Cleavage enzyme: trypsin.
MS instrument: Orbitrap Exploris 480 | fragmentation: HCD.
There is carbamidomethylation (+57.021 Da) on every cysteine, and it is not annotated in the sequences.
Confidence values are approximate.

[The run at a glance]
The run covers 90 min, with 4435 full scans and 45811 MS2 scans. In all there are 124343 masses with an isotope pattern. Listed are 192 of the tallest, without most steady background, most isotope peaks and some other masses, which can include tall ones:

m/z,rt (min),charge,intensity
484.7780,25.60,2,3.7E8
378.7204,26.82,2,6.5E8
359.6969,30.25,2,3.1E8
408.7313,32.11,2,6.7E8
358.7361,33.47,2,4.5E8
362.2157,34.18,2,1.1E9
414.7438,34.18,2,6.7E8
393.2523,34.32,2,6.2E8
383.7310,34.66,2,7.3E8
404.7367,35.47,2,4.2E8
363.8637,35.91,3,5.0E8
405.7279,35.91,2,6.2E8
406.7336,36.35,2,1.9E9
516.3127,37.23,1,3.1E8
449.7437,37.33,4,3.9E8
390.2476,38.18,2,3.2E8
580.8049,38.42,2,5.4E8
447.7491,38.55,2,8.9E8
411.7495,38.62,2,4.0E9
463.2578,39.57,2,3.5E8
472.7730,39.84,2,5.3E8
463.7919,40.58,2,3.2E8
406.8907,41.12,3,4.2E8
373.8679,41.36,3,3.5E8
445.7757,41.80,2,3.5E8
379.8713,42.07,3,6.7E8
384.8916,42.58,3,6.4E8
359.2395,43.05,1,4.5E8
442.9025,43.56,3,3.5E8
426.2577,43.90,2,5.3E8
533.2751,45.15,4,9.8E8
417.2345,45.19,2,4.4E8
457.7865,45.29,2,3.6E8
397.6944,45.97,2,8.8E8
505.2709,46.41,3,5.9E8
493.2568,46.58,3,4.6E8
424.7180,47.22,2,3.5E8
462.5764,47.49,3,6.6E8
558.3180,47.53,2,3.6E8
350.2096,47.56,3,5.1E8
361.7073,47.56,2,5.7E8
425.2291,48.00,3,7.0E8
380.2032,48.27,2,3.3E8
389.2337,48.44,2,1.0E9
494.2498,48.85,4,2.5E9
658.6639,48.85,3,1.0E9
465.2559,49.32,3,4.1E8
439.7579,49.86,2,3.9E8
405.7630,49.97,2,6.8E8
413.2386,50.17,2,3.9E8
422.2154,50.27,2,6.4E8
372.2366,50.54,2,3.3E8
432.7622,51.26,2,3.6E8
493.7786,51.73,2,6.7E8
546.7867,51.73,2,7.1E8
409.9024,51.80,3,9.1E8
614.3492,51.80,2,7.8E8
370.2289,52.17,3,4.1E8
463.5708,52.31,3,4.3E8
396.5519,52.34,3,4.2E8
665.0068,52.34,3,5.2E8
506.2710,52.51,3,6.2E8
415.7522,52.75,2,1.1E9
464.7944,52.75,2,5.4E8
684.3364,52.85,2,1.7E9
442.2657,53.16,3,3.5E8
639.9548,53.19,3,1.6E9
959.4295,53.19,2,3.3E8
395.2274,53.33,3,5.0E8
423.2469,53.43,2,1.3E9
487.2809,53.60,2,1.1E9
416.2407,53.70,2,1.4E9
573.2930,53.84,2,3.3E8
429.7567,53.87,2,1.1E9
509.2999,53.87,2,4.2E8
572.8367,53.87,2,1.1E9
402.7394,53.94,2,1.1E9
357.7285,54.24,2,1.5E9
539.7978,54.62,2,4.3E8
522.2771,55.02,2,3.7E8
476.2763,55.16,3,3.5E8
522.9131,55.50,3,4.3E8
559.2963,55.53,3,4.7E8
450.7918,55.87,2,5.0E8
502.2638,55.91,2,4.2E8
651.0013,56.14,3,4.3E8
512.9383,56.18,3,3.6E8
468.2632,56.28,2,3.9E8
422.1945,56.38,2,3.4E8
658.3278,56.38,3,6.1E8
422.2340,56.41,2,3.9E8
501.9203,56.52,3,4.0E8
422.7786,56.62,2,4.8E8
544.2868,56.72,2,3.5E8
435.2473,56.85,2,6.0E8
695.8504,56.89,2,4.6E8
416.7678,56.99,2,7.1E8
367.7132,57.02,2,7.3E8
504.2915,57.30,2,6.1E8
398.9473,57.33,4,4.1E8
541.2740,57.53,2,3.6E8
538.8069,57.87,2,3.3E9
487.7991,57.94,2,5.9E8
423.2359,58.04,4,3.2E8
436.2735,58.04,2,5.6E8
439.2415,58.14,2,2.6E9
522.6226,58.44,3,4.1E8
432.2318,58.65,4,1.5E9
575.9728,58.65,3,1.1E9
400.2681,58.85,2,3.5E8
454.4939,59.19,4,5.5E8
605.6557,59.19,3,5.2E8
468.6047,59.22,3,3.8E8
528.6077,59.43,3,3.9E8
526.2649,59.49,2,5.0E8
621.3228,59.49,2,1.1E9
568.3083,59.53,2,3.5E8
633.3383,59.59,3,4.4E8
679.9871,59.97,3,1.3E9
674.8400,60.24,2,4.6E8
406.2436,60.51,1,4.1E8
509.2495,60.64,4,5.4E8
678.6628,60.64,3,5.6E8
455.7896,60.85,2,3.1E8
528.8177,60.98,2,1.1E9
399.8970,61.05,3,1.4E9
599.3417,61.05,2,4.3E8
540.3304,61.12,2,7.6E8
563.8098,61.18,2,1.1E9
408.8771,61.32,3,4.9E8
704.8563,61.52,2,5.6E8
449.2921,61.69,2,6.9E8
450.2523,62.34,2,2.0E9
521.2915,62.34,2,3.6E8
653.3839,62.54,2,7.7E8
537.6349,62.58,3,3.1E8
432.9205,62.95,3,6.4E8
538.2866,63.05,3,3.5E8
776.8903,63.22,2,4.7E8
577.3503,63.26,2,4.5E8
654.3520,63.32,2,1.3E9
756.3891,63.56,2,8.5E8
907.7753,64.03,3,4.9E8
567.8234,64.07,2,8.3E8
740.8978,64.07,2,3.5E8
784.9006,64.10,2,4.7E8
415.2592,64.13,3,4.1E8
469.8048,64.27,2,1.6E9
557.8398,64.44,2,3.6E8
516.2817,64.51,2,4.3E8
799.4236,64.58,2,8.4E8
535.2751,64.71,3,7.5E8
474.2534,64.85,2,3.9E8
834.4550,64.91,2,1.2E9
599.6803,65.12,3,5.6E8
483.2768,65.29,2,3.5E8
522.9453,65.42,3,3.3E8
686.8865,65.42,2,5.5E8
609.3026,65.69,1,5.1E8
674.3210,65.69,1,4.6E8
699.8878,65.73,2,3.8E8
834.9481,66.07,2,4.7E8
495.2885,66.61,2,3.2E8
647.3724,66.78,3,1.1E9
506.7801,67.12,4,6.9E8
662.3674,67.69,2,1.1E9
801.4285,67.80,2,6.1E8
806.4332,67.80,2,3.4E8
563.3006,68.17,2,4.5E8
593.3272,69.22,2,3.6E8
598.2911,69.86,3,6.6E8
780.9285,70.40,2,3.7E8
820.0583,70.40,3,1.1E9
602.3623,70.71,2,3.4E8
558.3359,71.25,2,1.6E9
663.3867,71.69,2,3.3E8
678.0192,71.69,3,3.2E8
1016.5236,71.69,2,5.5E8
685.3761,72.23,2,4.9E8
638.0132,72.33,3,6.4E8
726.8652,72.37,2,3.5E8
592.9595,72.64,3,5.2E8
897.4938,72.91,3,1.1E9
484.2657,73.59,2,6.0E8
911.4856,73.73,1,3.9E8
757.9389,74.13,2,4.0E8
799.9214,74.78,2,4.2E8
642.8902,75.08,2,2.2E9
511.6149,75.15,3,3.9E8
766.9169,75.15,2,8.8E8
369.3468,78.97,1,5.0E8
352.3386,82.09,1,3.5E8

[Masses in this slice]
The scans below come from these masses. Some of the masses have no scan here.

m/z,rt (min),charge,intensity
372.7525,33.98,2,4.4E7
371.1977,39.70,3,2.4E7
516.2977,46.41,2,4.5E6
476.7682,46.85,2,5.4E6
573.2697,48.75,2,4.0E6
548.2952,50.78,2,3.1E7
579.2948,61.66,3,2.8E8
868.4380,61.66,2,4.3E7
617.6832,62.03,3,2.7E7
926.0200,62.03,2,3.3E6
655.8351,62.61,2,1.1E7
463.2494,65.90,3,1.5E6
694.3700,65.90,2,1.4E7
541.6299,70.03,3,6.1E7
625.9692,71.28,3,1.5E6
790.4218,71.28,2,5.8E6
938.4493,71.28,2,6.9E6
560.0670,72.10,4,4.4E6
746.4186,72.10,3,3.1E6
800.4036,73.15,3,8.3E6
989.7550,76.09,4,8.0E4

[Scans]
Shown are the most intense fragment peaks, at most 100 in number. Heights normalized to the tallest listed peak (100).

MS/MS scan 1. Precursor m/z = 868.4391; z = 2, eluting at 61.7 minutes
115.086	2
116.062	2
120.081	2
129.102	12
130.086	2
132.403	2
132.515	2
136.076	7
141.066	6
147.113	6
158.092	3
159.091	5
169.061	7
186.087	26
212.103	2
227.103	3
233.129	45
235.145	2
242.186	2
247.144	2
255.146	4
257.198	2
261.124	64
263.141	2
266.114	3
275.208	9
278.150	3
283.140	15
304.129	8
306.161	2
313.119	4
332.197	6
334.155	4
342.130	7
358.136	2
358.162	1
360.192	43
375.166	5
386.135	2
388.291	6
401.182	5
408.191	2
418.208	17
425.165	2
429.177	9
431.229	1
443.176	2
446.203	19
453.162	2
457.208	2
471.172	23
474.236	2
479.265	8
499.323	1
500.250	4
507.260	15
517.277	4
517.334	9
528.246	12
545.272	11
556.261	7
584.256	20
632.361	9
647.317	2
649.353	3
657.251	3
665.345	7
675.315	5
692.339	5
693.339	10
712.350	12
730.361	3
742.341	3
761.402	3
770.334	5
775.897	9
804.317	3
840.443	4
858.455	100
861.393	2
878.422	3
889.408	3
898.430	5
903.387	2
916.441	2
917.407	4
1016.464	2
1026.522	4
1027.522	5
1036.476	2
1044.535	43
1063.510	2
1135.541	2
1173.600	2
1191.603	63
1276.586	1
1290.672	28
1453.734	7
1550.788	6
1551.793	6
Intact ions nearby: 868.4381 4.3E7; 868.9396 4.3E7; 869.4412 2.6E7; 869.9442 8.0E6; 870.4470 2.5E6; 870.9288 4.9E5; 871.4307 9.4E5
Interpretation: ANPYVFWPEDEIKK (confidence 99%)
Ions assigned:
imm. F 120.081
y1-H2O 129.102
y1-NH3 130.086
imm. Y 136.076
y1 147.113
a2 158.092
imm. W 159.091
b2-NH3 169.061
b2 186.087
NP internal 212.103
PE internal 227.103
PY-CO internal 233.129
YV-CO internal 235.145
IK internal 242.186
VF internal 247.144
a3 255.146
y2-H2O 257.198
PY internal 261.124
YV internal 263.141
b3-NH3 266.114
y2 275.208
b3 283.140
FW-CO internal 306.161
FW internal 334.155
PED internal 342.130
DEI internal 358.162
PYV internal 360.192
NPY internal 375.166
y3 388.291
a4 418.208
b4-NH3 429.177
b4 446.203
PEDE internal 471.172
NPYV internal 474.236
y4-H2O 499.323
PYVF internal 507.260
a5 517.277
y4 517.334
b5-NH3 528.246
b5 545.272
PEDEI internal 584.256
y5 632.361
b6-NH3 675.315
b6 692.339
PYVFW internal 693.339
PEDEIK internal 712.350
y6 761.402
y12^2 775.897
y7-H2O 840.443
y7 858.455
b7-NH3 861.393
b7 878.422
y8-H2O 1026.522
y8-H2O+i 1027.522
y8 1044.535
y9-H2O 1173.600
y9 1191.603
y10 1290.672
y11 1453.734
y12 1550.788
y12+i 1551.793

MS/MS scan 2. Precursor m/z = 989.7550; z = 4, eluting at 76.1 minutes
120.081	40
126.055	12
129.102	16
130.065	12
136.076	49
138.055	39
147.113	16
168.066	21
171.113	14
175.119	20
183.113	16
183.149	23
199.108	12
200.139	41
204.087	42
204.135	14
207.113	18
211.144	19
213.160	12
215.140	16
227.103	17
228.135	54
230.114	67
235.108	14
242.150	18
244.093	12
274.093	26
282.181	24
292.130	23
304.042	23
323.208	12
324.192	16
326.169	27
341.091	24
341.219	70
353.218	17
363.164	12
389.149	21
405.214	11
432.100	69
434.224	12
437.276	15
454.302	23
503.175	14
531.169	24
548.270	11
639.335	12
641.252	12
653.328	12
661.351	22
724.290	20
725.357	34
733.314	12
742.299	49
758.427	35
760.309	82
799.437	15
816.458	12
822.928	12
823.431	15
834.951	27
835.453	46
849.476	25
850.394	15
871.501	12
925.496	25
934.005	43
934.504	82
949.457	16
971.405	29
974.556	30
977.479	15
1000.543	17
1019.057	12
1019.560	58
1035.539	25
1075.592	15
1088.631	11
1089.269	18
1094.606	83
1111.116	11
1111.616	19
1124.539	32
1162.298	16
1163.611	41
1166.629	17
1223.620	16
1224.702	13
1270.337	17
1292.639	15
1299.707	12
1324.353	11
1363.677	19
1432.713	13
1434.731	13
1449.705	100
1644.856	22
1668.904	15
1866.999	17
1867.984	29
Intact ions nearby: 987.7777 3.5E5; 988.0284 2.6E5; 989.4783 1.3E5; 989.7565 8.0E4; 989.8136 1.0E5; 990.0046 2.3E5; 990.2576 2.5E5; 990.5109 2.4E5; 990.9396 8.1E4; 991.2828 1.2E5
Interpretation: AYASADTAVVAAGNPNNLVDALAAAPLAAQEDAPIYLTDK (confidence 90%)
Ions assigned:
y1-H2O 129.102
imm. Y 136.076
y1 147.113
a2 207.113
b2 235.108
y5 639.335
b8-H2O 733.314
y15^2 822.928
y15^2+i 823.431
y7 849.476
b9 850.394
b10 949.457
y9 1035.539
y11 1292.639
y12 1363.677
y15 1644.856
Probably co-isolated: QVLIYQALGLPTPEFAHISLILNTEGK (3+, m/z 989.22): y2 204.135, b2 228.135, b3 341.219, y4 434.224, b4 454.302, y5 548.270, y6 661.351, b7 816.458, y9 974.556, y11 1224.702, y15 1668.904, y17 1866.999

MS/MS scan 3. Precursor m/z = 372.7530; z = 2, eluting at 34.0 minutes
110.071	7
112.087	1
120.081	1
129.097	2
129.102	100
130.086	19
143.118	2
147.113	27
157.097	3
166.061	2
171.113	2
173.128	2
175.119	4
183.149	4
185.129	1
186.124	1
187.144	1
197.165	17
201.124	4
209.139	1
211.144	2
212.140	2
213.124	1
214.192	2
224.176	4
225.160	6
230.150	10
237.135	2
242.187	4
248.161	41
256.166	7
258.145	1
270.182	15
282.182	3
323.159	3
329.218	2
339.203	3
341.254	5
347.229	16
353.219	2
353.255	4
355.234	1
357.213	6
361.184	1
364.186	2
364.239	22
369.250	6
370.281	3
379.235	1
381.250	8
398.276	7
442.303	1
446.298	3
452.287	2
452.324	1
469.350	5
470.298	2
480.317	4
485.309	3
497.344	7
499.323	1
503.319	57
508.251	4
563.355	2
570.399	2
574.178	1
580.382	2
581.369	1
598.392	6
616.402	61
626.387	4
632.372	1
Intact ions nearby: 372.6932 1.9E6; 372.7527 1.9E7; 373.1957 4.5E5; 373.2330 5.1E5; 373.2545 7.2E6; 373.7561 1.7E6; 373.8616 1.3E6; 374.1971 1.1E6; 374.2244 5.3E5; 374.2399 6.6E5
Interpretation: KLGVVTK (confidence 99%)
Ions assigned:
y1-H2O 129.102
y1-NH3 130.086
LG-CO internal 143.118
y1 147.113
GV internal 157.097
LG internal 171.113
VT-CO internal 173.128
VT internal 201.124
a2 214.192
b2-H2O 224.176
b2-NH3 225.160
y2-H2O 230.150
b2 242.187
y2 248.161
GVV internal 256.166
LGV internal 270.182
b3-NH3 282.182
y3-H2O 329.218
y3 347.229
GVVT internal 357.213
precursor-NH3^2 364.239
LGVV internal 369.250
a4 370.281
b4-NH3 381.250
b4 398.276
y4 446.298
a5 469.350
b5-NH3 480.317
y5-H2O 485.309
b5 497.344
y5 503.319
a6 570.399
b6-H2O 580.382
b6-NH3 581.369
b6 598.392
y6 616.402

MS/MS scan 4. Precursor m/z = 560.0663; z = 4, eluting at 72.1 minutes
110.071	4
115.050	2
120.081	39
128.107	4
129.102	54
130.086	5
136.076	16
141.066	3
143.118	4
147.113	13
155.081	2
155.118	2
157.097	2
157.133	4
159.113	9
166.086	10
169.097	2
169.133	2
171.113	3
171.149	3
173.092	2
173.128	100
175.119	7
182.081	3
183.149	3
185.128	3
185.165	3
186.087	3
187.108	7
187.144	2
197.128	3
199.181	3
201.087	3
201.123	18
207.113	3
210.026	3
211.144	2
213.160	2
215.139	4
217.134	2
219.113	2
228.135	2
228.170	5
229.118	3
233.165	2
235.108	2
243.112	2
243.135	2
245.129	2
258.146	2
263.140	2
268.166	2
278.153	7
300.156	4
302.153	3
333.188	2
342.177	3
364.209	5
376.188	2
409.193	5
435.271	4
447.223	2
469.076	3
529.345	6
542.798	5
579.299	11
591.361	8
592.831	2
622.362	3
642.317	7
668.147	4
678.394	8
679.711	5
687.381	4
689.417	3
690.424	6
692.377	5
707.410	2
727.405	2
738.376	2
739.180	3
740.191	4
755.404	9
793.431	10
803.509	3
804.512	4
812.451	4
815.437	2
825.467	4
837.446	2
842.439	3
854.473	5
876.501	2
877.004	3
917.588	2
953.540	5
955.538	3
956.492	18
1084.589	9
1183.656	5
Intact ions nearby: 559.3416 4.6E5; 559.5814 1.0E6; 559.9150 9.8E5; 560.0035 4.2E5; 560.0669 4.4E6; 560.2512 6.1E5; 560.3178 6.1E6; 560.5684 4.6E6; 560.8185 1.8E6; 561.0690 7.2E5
Interpretation: SLGDLKNNLVVKYTIGLMMK (confidence 99%)
Ions assigned:
y1-H2O 129.102
y1-NH3 130.086
imm. Y 136.076
LG-CO internal 143.118
y1 147.113
LG internal 171.113
a2 173.128
LV-CO internal 185.165
TI-CO internal 187.144
TI-H2O internal 197.128
b2 201.123
LV internal 213.160
TI internal 215.139
NL internal 228.135
VK internal 228.170
DL internal 229.118
LM internal 245.129
b3 258.146
y2 278.153
GLM internal 302.153
NNL internal 342.177
y3 409.193
y9^2 542.798
y5 579.299
y16^3 622.362
y18^3 679.711
y6 692.377
y7 793.431
y14^2 812.451
b8 842.439
y15^2 876.501
y15^2+i 877.004
y8 956.492
y9 1084.589
y10 1183.656

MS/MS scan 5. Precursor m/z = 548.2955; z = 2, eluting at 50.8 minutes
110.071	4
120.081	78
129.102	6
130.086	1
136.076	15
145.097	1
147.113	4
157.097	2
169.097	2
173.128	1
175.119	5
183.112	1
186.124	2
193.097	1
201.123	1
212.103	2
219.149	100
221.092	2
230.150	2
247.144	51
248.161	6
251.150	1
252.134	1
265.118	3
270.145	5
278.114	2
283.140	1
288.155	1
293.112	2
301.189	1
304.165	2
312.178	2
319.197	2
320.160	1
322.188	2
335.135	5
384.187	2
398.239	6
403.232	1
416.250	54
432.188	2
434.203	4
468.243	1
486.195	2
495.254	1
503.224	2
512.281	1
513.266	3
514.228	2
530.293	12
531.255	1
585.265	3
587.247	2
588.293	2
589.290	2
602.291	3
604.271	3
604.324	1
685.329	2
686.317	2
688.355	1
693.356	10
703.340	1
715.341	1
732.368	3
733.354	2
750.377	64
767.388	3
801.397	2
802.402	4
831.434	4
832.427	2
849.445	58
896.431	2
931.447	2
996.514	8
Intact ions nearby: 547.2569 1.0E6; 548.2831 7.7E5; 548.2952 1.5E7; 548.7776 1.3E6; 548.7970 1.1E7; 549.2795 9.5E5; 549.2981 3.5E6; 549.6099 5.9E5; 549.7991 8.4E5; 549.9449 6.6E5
Interpretation: VFVGYNPATK (confidence 99%)
Ions assigned:
imm. F 120.081
y1-H2O 129.102
y1-NH3 130.086
imm. Y 136.076
y1 147.113
VG internal 157.097
PA internal 169.097
GY-CO internal 193.097
NP internal 212.103
a2 219.149
GY internal 221.092
y2-H2O 230.150
b2 247.144
y2 248.161
PAT-H2O internal 252.134
PAT internal 270.145
YN internal 278.114
NPA internal 283.140
y3-H2O 301.189
FVG internal 304.165
y3 319.197
VGY internal 320.160
GYN internal 335.135
NPAT internal 384.187
y4-H2O 398.239
b4 403.232
y4 416.250
GYNP internal 432.188
VGYN internal 434.203
y5-H2O 512.281
y5-NH3 513.266
y5 530.293
y6 693.356
y7-H2O 732.368
y7-NH3 733.354
y7 750.377
y8-H2O 831.434
y8-NH3 832.427
y8 849.445
y9 996.514

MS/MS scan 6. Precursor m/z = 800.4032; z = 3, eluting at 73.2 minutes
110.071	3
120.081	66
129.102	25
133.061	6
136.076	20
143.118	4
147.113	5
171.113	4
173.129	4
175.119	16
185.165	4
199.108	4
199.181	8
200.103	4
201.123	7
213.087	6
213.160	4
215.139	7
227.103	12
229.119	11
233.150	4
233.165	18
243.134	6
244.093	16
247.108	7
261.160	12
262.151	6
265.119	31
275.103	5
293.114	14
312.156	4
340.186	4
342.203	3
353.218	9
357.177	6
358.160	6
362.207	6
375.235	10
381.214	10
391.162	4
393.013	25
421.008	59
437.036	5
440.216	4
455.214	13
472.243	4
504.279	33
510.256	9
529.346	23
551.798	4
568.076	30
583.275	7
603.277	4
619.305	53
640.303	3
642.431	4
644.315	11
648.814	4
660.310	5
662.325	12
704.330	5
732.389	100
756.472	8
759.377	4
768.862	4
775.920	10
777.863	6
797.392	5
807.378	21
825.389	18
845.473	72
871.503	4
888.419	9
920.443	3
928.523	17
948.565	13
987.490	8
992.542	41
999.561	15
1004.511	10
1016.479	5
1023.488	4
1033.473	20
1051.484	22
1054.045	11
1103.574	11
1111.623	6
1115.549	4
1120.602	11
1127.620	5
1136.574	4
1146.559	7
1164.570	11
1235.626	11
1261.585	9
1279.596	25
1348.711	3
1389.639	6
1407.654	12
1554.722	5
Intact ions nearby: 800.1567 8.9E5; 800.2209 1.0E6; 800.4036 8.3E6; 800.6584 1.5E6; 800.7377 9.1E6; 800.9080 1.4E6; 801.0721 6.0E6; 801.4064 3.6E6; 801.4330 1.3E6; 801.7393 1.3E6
Interpretation: EYVNRYPELDQFIIDELSR (confidence 99%)
Ions assigned:
imm. F 120.081
imm. Y 136.076
LS-CO internal 173.129
y1 175.119
PE-CO internal 199.108
LS internal 201.123
EL-CO internal 215.139
PE internal 227.103
LD internal 229.119
FI-CO internal 233.165
EL internal 243.134
DQ internal 244.093
FI internal 261.160
y2 262.151
a2 265.119
b2-H2O 275.103
b2 293.114
PEL internal 340.186
IID internal 342.203
LDQ internal 357.177
ELD internal 358.160
y3 375.235
DQF internal 391.162
PELD internal 455.214
y4 504.279
y9-H2O^2 551.798
PELDQ internal 583.275
y5 619.305
b10^2 640.303
b5-H2O 644.315
b5 662.325
b11^2 704.330
y6 732.389
b12-H2O^2 768.862
b12^2 777.863
a6 797.392
b6-H2O 807.378
b6 825.389
y7 845.473
y8 992.542
y16^2 1004.511
a8 1023.488
b8-H2O 1033.473
b8 1051.484
y17^2 1054.045
y9-NH3 1103.574
y9 1120.602
a9 1136.574
b9-H2O 1146.559
b9 1164.570
y10 1235.626
b10-H2O 1261.585
b10 1279.596
y11 1348.711
b11-H2O 1389.639
b11 1407.654
b12 1554.722

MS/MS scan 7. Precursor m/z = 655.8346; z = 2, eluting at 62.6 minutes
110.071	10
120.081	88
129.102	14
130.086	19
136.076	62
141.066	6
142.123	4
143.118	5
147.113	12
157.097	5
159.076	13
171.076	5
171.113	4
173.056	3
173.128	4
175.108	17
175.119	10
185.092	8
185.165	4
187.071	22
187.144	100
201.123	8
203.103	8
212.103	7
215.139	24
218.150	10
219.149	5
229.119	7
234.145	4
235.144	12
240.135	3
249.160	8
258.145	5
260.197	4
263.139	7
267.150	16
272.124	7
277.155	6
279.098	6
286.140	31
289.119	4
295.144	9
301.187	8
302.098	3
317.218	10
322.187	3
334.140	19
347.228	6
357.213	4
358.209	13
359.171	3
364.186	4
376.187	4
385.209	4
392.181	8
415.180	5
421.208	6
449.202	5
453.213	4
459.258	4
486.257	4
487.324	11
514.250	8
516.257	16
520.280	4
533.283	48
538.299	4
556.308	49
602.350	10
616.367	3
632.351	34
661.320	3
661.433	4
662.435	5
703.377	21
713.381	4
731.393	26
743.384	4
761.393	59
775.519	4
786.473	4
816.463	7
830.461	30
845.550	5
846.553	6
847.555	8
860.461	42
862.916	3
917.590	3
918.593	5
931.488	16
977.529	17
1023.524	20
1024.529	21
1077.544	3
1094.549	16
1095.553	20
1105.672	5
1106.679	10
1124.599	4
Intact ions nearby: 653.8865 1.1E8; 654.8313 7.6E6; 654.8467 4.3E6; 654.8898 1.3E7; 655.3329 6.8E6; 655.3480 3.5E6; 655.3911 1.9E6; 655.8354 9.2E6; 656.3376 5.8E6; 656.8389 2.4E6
Interpretation: GEFFVEDGLVAK (confidence 99%)
Ions assigned:
imm. F 120.081
y1-H2O 129.102
y1-NH3 130.086
y1 147.113
a2 159.076
b2 187.071
y2-NH3 201.123
y2 218.150
DGL internal 286.140
EDG internal 302.098
y3 317.218
b3 334.140
FVE internal 376.187
DGLV internal 385.209
EDGL internal 415.180
y5 487.324
y6 602.350
y7-H2O 713.381
y7 731.393
y8 830.461
y9 977.529
y10 1124.599
Probably co-isolated: TIYNLFPTGPGK (2+, m/z 654.35): b2 215.139, y3 301.187, y4 358.209, y5 459.258, y6 556.308, y7 703.377, y8 816.463

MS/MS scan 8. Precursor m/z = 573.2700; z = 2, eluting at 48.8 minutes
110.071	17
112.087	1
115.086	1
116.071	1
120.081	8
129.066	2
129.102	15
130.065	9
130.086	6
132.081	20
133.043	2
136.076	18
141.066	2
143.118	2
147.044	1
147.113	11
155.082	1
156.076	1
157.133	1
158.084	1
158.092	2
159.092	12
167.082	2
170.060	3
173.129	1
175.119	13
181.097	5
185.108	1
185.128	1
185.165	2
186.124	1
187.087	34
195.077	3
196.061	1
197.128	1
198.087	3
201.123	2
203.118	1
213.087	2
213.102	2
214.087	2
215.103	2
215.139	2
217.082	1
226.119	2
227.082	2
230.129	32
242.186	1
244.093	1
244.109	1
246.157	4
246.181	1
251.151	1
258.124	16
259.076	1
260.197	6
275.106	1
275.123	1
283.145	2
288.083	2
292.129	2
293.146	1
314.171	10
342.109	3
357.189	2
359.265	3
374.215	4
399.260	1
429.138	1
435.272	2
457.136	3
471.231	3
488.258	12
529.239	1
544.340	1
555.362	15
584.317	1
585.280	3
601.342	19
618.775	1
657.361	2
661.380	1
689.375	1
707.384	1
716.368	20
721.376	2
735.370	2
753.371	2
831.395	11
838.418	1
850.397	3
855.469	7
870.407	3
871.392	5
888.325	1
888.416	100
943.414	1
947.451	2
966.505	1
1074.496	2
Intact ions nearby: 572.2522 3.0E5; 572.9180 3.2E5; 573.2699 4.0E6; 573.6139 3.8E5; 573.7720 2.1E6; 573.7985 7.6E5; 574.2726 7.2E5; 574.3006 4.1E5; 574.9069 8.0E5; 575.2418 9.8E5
Interpretation: AWGDDLNQAR (confidence 99%)
Ions assigned:
imm. R-NH3 112.087
y1-NH3 158.092
imm. W 159.092
y1 175.119
a2 230.129
WG internal 244.109
y2 246.157
b2 258.124
GDD internal 288.083
y3-NH3 357.189
y3 374.215
y4-NH3 471.231
y4 488.258
y9-NH3^2 529.239
y5-NH3 584.317
y5 601.342
y6 716.368
y7 831.395
y8-H2O 870.407
y8-NH3 871.392
y8 888.416
y9 1074.496

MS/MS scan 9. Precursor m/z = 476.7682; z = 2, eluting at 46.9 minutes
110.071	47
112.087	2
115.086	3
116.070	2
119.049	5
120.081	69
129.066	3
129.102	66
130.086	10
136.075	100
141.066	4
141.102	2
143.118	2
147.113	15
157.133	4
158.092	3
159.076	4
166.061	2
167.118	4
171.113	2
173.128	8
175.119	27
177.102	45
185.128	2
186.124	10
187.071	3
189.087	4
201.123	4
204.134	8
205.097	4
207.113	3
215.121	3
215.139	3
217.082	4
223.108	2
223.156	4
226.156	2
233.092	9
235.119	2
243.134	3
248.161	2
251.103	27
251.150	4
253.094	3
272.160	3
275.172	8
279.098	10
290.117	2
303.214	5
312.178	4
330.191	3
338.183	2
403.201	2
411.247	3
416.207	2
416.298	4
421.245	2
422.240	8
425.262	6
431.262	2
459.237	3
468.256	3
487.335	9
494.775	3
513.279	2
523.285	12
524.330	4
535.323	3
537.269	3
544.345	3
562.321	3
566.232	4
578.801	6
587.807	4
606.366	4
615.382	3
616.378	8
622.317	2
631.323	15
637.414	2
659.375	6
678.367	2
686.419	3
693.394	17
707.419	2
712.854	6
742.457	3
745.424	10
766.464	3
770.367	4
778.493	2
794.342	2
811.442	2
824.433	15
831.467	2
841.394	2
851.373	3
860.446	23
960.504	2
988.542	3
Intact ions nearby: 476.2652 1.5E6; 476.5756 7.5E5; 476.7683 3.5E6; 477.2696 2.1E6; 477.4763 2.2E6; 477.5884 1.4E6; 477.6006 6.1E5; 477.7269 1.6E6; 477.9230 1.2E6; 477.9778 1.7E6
Interpretation: KMSAIFAGK (confidence 50%); KMSALFAGK (confidence 50%)
Mass alone cannot separate the I and L versions.
Ions assigned under the best match:
imm. F 120.081
y1-H2O 129.102
y1-NH3 130.086
y1 147.113
y2-H2O 186.124
y2 204.134
SAI internal 272.160
y3 275.172
MSA internal 290.117
MSAI internal 403.201
y4 422.240
precursor-NH3^2 468.256
y5 535.323
y6 606.366
b6 678.367
y7 693.394
y8 824.433
Probably co-isolated: GFYDYSEGKDEEAIKR (4+, m/z 477.48): y1 175.119, b2 205.097, y2 303.214, y3 416.298, y4 487.335, y5 616.378, y6 745.424, y7 860.446, y8 988.542

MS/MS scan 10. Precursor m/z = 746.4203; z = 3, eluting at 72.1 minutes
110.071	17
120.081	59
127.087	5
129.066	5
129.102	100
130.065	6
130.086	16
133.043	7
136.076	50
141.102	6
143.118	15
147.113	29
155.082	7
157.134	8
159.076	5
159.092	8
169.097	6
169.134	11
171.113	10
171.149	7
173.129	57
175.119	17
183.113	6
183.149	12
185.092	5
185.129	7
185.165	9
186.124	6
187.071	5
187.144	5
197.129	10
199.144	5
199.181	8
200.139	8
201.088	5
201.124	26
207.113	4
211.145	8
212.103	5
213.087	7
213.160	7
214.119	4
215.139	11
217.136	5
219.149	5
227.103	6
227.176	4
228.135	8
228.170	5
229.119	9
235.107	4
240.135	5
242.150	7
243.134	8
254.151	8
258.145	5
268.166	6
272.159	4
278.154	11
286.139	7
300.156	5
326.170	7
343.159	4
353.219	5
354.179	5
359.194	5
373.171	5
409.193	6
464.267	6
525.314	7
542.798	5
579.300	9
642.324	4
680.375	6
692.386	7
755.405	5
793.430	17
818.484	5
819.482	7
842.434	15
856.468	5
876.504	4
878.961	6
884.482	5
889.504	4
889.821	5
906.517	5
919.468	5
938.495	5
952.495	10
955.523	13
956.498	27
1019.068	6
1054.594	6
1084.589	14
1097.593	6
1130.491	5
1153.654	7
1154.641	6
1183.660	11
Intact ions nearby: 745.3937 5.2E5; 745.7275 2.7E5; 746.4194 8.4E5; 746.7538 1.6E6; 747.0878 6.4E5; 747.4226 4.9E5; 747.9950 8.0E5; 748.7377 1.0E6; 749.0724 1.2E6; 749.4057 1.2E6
Same neutral mass as scan 4, in a different charge state and at about the same time. Shared peaks include scan 4's y5, y6, y7, y8, y9, y9^2, y10 and y15^2.
Interpretation: SLGDLKNNLVVKYTIGLMMK (confidence 99%)
Ions assigned:
y1-H2O 129.102
y1-NH3 130.086
imm. Y 136.076
y1 147.113
a2 173.129
b2-H2O 183.113
b2 201.124
b3-H2O 240.135
TIG-H2O internal 254.151
b3 258.145
TIG internal 272.159
y2 278.154
LGD internal 286.139
b4 373.171
y3 409.193
y9^2 542.798
y5 579.300
y6 692.386
y7 793.430
b8 842.434
y15^2 876.504
b17-NH3^2 906.517
b9-NH3 938.495
b9 955.523
y8 956.498
y18^2 1019.068
b10 1054.594
y9 1084.589
b11 1153.654
y10 1183.660

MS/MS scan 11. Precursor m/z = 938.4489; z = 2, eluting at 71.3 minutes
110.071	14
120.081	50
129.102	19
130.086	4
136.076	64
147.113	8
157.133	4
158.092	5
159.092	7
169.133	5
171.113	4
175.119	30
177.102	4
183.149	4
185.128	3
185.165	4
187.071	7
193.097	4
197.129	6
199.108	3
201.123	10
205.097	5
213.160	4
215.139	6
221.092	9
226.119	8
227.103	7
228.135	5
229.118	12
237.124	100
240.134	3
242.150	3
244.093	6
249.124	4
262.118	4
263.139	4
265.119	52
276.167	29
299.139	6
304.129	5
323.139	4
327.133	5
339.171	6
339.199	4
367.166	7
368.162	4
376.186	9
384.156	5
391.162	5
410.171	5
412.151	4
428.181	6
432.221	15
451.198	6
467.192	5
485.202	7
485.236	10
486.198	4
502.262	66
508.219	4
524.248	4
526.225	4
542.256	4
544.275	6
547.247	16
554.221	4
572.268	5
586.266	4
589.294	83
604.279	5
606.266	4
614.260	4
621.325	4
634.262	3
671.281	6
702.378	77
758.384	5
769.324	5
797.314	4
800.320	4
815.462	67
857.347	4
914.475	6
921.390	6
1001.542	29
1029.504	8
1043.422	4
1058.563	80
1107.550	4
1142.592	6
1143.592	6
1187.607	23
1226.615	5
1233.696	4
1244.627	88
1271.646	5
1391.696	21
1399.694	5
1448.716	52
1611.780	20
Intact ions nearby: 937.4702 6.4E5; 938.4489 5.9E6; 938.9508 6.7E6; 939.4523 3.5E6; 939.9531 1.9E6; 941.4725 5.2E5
Interpretation: TYYGFGEGWILSPETR (confidence 99%)
Ions assigned:
imm. F 120.081
imm. Y 136.076
y1-NH3 158.092
imm. W 159.092
y1 175.119
GF-CO internal 177.102
GE internal 187.071
YG-CO internal 193.097
PE-CO internal 199.108
LS internal 201.123
GF internal 205.097
YG internal 221.092
PE internal 227.103
a2 237.124
GEG internal 244.093
GFG internal 262.118
b2 265.119
y2 276.167
YY-CO internal 299.139
YY internal 327.133
YGF internal 368.162
YYG internal 384.156
GFGE internal 391.162
b3-H2O 410.171
b3 428.181
b4-H2O 467.192
b4 485.202
y4-NH3 485.236
y4 502.262
y5-NH3 572.268
y5 589.294
b5-H2O 614.260
b6-H2O 671.281
y6 702.378
b7-H2O 800.320
y7 815.462
b8-H2O 857.347
y8 1001.542
b9-H2O 1043.422
y9 1058.563
y10 1187.607
y11-H2O 1226.615
y11 1244.627
y12 1391.696
y13 1448.716
y14 1611.780

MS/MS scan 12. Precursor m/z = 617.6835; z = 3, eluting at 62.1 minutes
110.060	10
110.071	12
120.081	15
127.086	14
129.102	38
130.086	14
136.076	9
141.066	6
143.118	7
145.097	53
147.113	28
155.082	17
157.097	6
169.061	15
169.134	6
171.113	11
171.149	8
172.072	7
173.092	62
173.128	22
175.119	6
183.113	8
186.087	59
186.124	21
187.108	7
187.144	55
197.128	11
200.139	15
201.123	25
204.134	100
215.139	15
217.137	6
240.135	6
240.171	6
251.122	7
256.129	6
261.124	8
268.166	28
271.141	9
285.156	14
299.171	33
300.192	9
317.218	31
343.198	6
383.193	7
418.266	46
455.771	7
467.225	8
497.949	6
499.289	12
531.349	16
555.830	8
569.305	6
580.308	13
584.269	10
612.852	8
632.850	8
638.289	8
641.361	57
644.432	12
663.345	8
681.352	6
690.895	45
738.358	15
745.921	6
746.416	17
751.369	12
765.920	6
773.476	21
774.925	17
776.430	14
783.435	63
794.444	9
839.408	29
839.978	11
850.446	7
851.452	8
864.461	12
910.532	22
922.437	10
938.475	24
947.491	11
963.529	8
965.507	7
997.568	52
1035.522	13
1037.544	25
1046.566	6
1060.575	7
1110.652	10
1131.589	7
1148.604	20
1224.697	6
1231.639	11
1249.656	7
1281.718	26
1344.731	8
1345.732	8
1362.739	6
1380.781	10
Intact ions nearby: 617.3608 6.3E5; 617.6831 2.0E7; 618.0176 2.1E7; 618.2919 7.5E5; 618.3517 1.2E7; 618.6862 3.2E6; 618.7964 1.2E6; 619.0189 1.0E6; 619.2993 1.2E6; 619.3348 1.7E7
Interpretation: ATIGQVGNISHELITIGK (confidence 99%)
Ions assigned:
imm. H 110.071
y1-H2O 129.102
y1-NH3 130.086
IG-CO internal 143.118
a2 145.097
y1 147.113
b2-H2O 155.082
VG internal 157.097
IG internal 171.113
GN internal 172.072
b2 173.092
GQ internal 186.087
y2-H2O 186.124
y2-NH3 187.108
TI-CO internal 187.144
TI-H2O internal 197.128
y4-NH3^2 201.123
y2 204.134
TI internal 215.139
b3-H2O 268.166
VGN internal 271.141
GQV internal 285.156
IGQ internal 299.171
y3-NH3 300.192
y3 317.218
b4 343.198
y4 418.266
y8^2 455.771
ISHE internal 467.225
y9^2 499.289
y5 531.349
y10^2 555.830
y11^2 612.852
y12-NH3^2 632.850
y12^2 641.361
y6 644.432
y13^2 690.895
y14-H2O^2 745.921
y14-NH3^2 746.416
y7 773.476
y15-NH3^2 774.925
y15^2 783.435
y16^2 839.978
y8 910.532
y9 997.568
y10 1110.652
y11 1224.697
y12 1281.718
y13 1380.781

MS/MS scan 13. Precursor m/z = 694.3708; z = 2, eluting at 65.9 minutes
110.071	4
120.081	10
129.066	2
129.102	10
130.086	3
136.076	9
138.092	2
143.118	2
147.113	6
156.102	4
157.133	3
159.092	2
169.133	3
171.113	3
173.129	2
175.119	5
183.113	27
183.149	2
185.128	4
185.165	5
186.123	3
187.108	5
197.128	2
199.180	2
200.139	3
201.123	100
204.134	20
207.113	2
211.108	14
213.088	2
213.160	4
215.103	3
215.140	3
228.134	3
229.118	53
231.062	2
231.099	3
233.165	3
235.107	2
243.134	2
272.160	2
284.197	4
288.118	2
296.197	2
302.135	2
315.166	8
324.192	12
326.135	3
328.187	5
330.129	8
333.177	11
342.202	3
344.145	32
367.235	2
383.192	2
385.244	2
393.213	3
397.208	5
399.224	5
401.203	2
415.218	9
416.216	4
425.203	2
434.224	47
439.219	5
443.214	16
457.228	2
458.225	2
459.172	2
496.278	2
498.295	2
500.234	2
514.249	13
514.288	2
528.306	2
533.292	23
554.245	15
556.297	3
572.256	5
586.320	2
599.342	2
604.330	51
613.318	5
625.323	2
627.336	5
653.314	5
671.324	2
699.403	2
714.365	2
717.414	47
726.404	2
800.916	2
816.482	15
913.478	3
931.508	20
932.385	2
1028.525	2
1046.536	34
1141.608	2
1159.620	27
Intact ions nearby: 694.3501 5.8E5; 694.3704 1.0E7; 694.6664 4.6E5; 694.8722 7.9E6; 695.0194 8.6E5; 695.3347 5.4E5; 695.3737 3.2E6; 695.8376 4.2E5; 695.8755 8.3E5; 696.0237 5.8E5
Interpretation: EVLDDVIAVTEGK (confidence 99%)
Ions assigned:
y1-H2O 129.102
y1-NH3 130.086
AV-CO internal 143.118
y1 147.113
IA-CO internal 157.133
AV internal 171.113
IA internal 185.128
VL-CO internal 185.165
y2-H2O 186.123
y2-NH3 187.108
a2 201.123
y2 204.134
b2-H2O 211.108
TE-H2O internal 213.088
VL internal 213.160
DV internal 215.103
b2 229.118
DD internal 231.062
TE internal 231.099
AVT internal 272.160
VIA internal 284.197
TEG internal 288.118
y3-H2O 315.166
b3-H2O 324.192
VLD internal 328.187
DDV internal 330.129
y3 333.177
b3 342.202
LDD internal 344.145
IAVT internal 385.244
DVIA internal 399.224
AVTE internal 401.203
y4-H2O 416.216
y4 434.224
b4-H2O 439.219
VLDD internal 443.214
b4 457.228
y5 533.292
b5-H2O 554.245
b5 572.256
y6-H2O 586.320
y6 604.330
b6-H2O 653.314
b6 671.324
y7-H2O 699.403
y7 717.414
y8 816.482
y9 931.508
y10-H2O 1028.525
y10 1046.536
y11-H2O 1141.608
y11 1159.620

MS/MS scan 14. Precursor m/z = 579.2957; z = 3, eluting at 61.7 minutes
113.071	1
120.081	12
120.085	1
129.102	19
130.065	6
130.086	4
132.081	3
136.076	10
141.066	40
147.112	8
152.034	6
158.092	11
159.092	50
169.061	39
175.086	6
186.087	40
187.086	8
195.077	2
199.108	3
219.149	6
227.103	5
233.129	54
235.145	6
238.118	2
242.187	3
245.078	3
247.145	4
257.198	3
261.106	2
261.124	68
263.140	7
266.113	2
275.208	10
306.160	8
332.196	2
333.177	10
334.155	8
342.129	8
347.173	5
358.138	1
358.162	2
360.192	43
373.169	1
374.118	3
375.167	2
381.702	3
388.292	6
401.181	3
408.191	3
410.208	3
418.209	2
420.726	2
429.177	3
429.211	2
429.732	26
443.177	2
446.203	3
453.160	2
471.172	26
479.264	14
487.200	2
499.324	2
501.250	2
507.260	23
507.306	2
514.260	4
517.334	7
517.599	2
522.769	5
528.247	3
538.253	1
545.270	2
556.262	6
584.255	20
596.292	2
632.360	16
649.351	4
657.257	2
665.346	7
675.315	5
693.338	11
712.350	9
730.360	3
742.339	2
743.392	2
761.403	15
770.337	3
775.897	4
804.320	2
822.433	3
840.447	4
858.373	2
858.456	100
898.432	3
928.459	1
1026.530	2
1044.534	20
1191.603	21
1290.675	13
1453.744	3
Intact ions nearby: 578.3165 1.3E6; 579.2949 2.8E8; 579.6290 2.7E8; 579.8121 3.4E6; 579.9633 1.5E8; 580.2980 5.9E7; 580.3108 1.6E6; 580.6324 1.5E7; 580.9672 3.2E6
Same neutral mass as scan 1, in a different charge state and at about the same time. Shared peaks include scan 1's y5, y6, y7, y8, y9, y10, y11 and y12^2.
Interpretation: ANPYVFWPEDEIKK (confidence 99%)
Ions assigned:
imm. F 120.081
y1-H2O 129.102
y1-NH3 130.086
imm. Y 136.076
y1 147.112
a2 158.092
imm. W 159.092
b2-NH3 169.061
b2 186.087
PE-CO internal 199.108
VF-CO internal 219.149
PE internal 227.103
PY-CO internal 233.129
YV-CO internal 235.145
IK internal 242.187
ED internal 245.078
VF internal 247.145
y2-H2O 257.198
PY internal 261.124
YV internal 263.140
b3-NH3 266.113
y2 275.208
FW-CO internal 306.160
FW internal 334.155
PED internal 342.129
DEI internal 358.162
PYV internal 360.192
EDE internal 374.118
NPY internal 375.167
y3 388.292
YVF internal 410.208
a4 418.209
y7-H2O^2 420.726
b4-NH3 429.177
y7^2 429.732
b4 446.203
PEDE internal 471.172
EDEI internal 487.200
y4-H2O 499.324
PYVF internal 507.260
y8-NH3^2 514.260
y4 517.334
y12^3 517.599
y8^2 522.769
b5-NH3 528.247
b5 545.270
PEDEI internal 584.255
y5 632.360
b6-NH3 675.315
PYVFW internal 693.338
PEDEIK internal 712.350
y6-H2O 743.392
y6 761.403
y12^2 775.897
y7-H2O 840.447
y7 858.456
y8-H2O 1026.530
y8 1044.534
y9 1191.603
y10 1290.675
y11 1453.744

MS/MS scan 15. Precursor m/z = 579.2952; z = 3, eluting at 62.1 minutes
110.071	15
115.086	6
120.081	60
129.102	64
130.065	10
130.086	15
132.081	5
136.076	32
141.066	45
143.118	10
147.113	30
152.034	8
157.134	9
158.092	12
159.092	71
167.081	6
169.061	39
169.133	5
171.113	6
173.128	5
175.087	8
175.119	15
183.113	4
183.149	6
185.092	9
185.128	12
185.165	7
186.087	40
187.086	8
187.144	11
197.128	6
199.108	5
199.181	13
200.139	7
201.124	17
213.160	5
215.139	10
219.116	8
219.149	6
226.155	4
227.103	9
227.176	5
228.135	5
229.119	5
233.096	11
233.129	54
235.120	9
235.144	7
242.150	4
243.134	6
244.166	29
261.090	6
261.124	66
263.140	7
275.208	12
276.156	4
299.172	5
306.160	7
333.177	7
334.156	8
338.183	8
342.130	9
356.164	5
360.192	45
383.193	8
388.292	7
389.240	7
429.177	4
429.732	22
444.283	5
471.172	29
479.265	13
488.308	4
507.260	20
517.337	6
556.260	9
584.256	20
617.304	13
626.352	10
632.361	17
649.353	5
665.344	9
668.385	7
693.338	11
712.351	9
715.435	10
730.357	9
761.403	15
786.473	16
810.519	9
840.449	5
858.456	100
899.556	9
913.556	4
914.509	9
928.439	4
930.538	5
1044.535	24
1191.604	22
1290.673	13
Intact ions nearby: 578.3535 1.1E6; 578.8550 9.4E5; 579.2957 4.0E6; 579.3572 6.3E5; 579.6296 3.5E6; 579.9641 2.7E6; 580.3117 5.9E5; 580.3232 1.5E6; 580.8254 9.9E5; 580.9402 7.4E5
The same neutral mass as scan 1, in a different charge state and at about the same time. The peaks in common include that scan's y3, y4, y5, y6, y7, y8, y9 and y10.
Interpretation: ANPYVFWPEDEIKK (confidence 99%)
Ions assigned:
imm. F 120.081
y1-H2O 129.102
y1-NH3 130.086
imm. Y 136.076
y1 147.113
a2 158.092
imm. W 159.092
b2-NH3 169.061
b2 186.087
y2 275.208
PED internal 342.130
PYV internal 360.192
y3 388.292
b4-NH3 429.177
y7^2 429.732
PEDE internal 471.172
PYVF internal 507.260
y4 517.337
PEDEI internal 584.256
y5 632.361
PYVFW internal 693.338
PEDEIK internal 712.351
y6 761.403
y7-H2O 840.449
y7 858.456
y8 1044.535
y9 1191.604
y10 1290.673

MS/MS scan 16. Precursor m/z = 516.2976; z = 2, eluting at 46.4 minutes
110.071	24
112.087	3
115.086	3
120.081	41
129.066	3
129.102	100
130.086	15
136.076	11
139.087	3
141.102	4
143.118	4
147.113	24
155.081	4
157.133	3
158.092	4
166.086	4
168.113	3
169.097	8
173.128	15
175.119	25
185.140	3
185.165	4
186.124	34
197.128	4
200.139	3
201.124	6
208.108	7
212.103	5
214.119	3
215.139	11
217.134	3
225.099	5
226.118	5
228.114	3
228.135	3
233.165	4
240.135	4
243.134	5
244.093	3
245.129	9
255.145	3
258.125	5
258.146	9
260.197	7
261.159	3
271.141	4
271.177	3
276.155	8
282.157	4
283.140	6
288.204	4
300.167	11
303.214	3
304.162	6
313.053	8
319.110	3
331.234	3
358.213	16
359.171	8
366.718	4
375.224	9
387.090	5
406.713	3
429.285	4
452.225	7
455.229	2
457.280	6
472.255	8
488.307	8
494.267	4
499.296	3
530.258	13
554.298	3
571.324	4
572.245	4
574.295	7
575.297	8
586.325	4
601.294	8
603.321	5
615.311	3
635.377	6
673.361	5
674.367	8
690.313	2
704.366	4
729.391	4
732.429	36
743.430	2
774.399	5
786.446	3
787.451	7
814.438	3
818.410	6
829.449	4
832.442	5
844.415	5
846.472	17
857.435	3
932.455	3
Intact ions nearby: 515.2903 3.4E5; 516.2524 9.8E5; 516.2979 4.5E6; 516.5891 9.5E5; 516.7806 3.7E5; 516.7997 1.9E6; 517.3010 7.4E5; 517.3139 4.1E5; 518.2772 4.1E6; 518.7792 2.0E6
Interpretation: GKNPFLVEK (confidence 99%)
Ions assigned:
imm. F 120.081
y1-H2O 129.102
y1-NH3 130.086
y1 147.113
b2-H2O 168.113
b2-NH3 169.097
b2 186.124
y2-H2O 258.146
y2 276.155
b3-H2O 282.157
b3-NH3 283.140
b3 300.167
PFL internal 358.213
NPF internal 359.171
y6^2 366.718
y3 375.224
PFLV internal 457.280
NPFL internal 472.255
y4 488.307
PFLVE internal 586.325
y5 635.377
y6 732.429
y7-NH3 829.449
y7 846.472

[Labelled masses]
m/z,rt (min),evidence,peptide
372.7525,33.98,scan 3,KLGVVTK
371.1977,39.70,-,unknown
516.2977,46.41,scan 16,GKNPFLVEK
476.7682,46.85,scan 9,KMSAIFAGK (I or L uncertain)
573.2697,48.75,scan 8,AWGDDLNQAR
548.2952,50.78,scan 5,VFVGYNPATK
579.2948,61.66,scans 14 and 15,ANPYVFWPEDEIKK
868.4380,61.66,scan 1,ANPYVFWPEDEIKK
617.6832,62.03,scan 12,ATIGQVGNISHELITIGK
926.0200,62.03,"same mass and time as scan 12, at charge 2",ATIGQVGNISHELITIGK
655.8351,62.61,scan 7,GEFFVEDGLVAK
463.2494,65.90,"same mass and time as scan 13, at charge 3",EVLDDVIAVTEGK
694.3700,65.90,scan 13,EVLDDVIAVTEGK
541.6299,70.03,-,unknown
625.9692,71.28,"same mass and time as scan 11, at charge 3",TYYGFGEGWILSPETR
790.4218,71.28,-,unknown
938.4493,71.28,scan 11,TYYGFGEGWILSPETR
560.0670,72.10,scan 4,SLGDLKNNLVVKYTIGLMMK
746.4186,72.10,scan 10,SLGDLKNNLVVKYTIGLMMK
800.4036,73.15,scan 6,EYVNRYPELDQFIIDELSR
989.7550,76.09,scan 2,AYASADTAVVAAGNPNNLVDALAAAPLAAQEDAPIYLTDK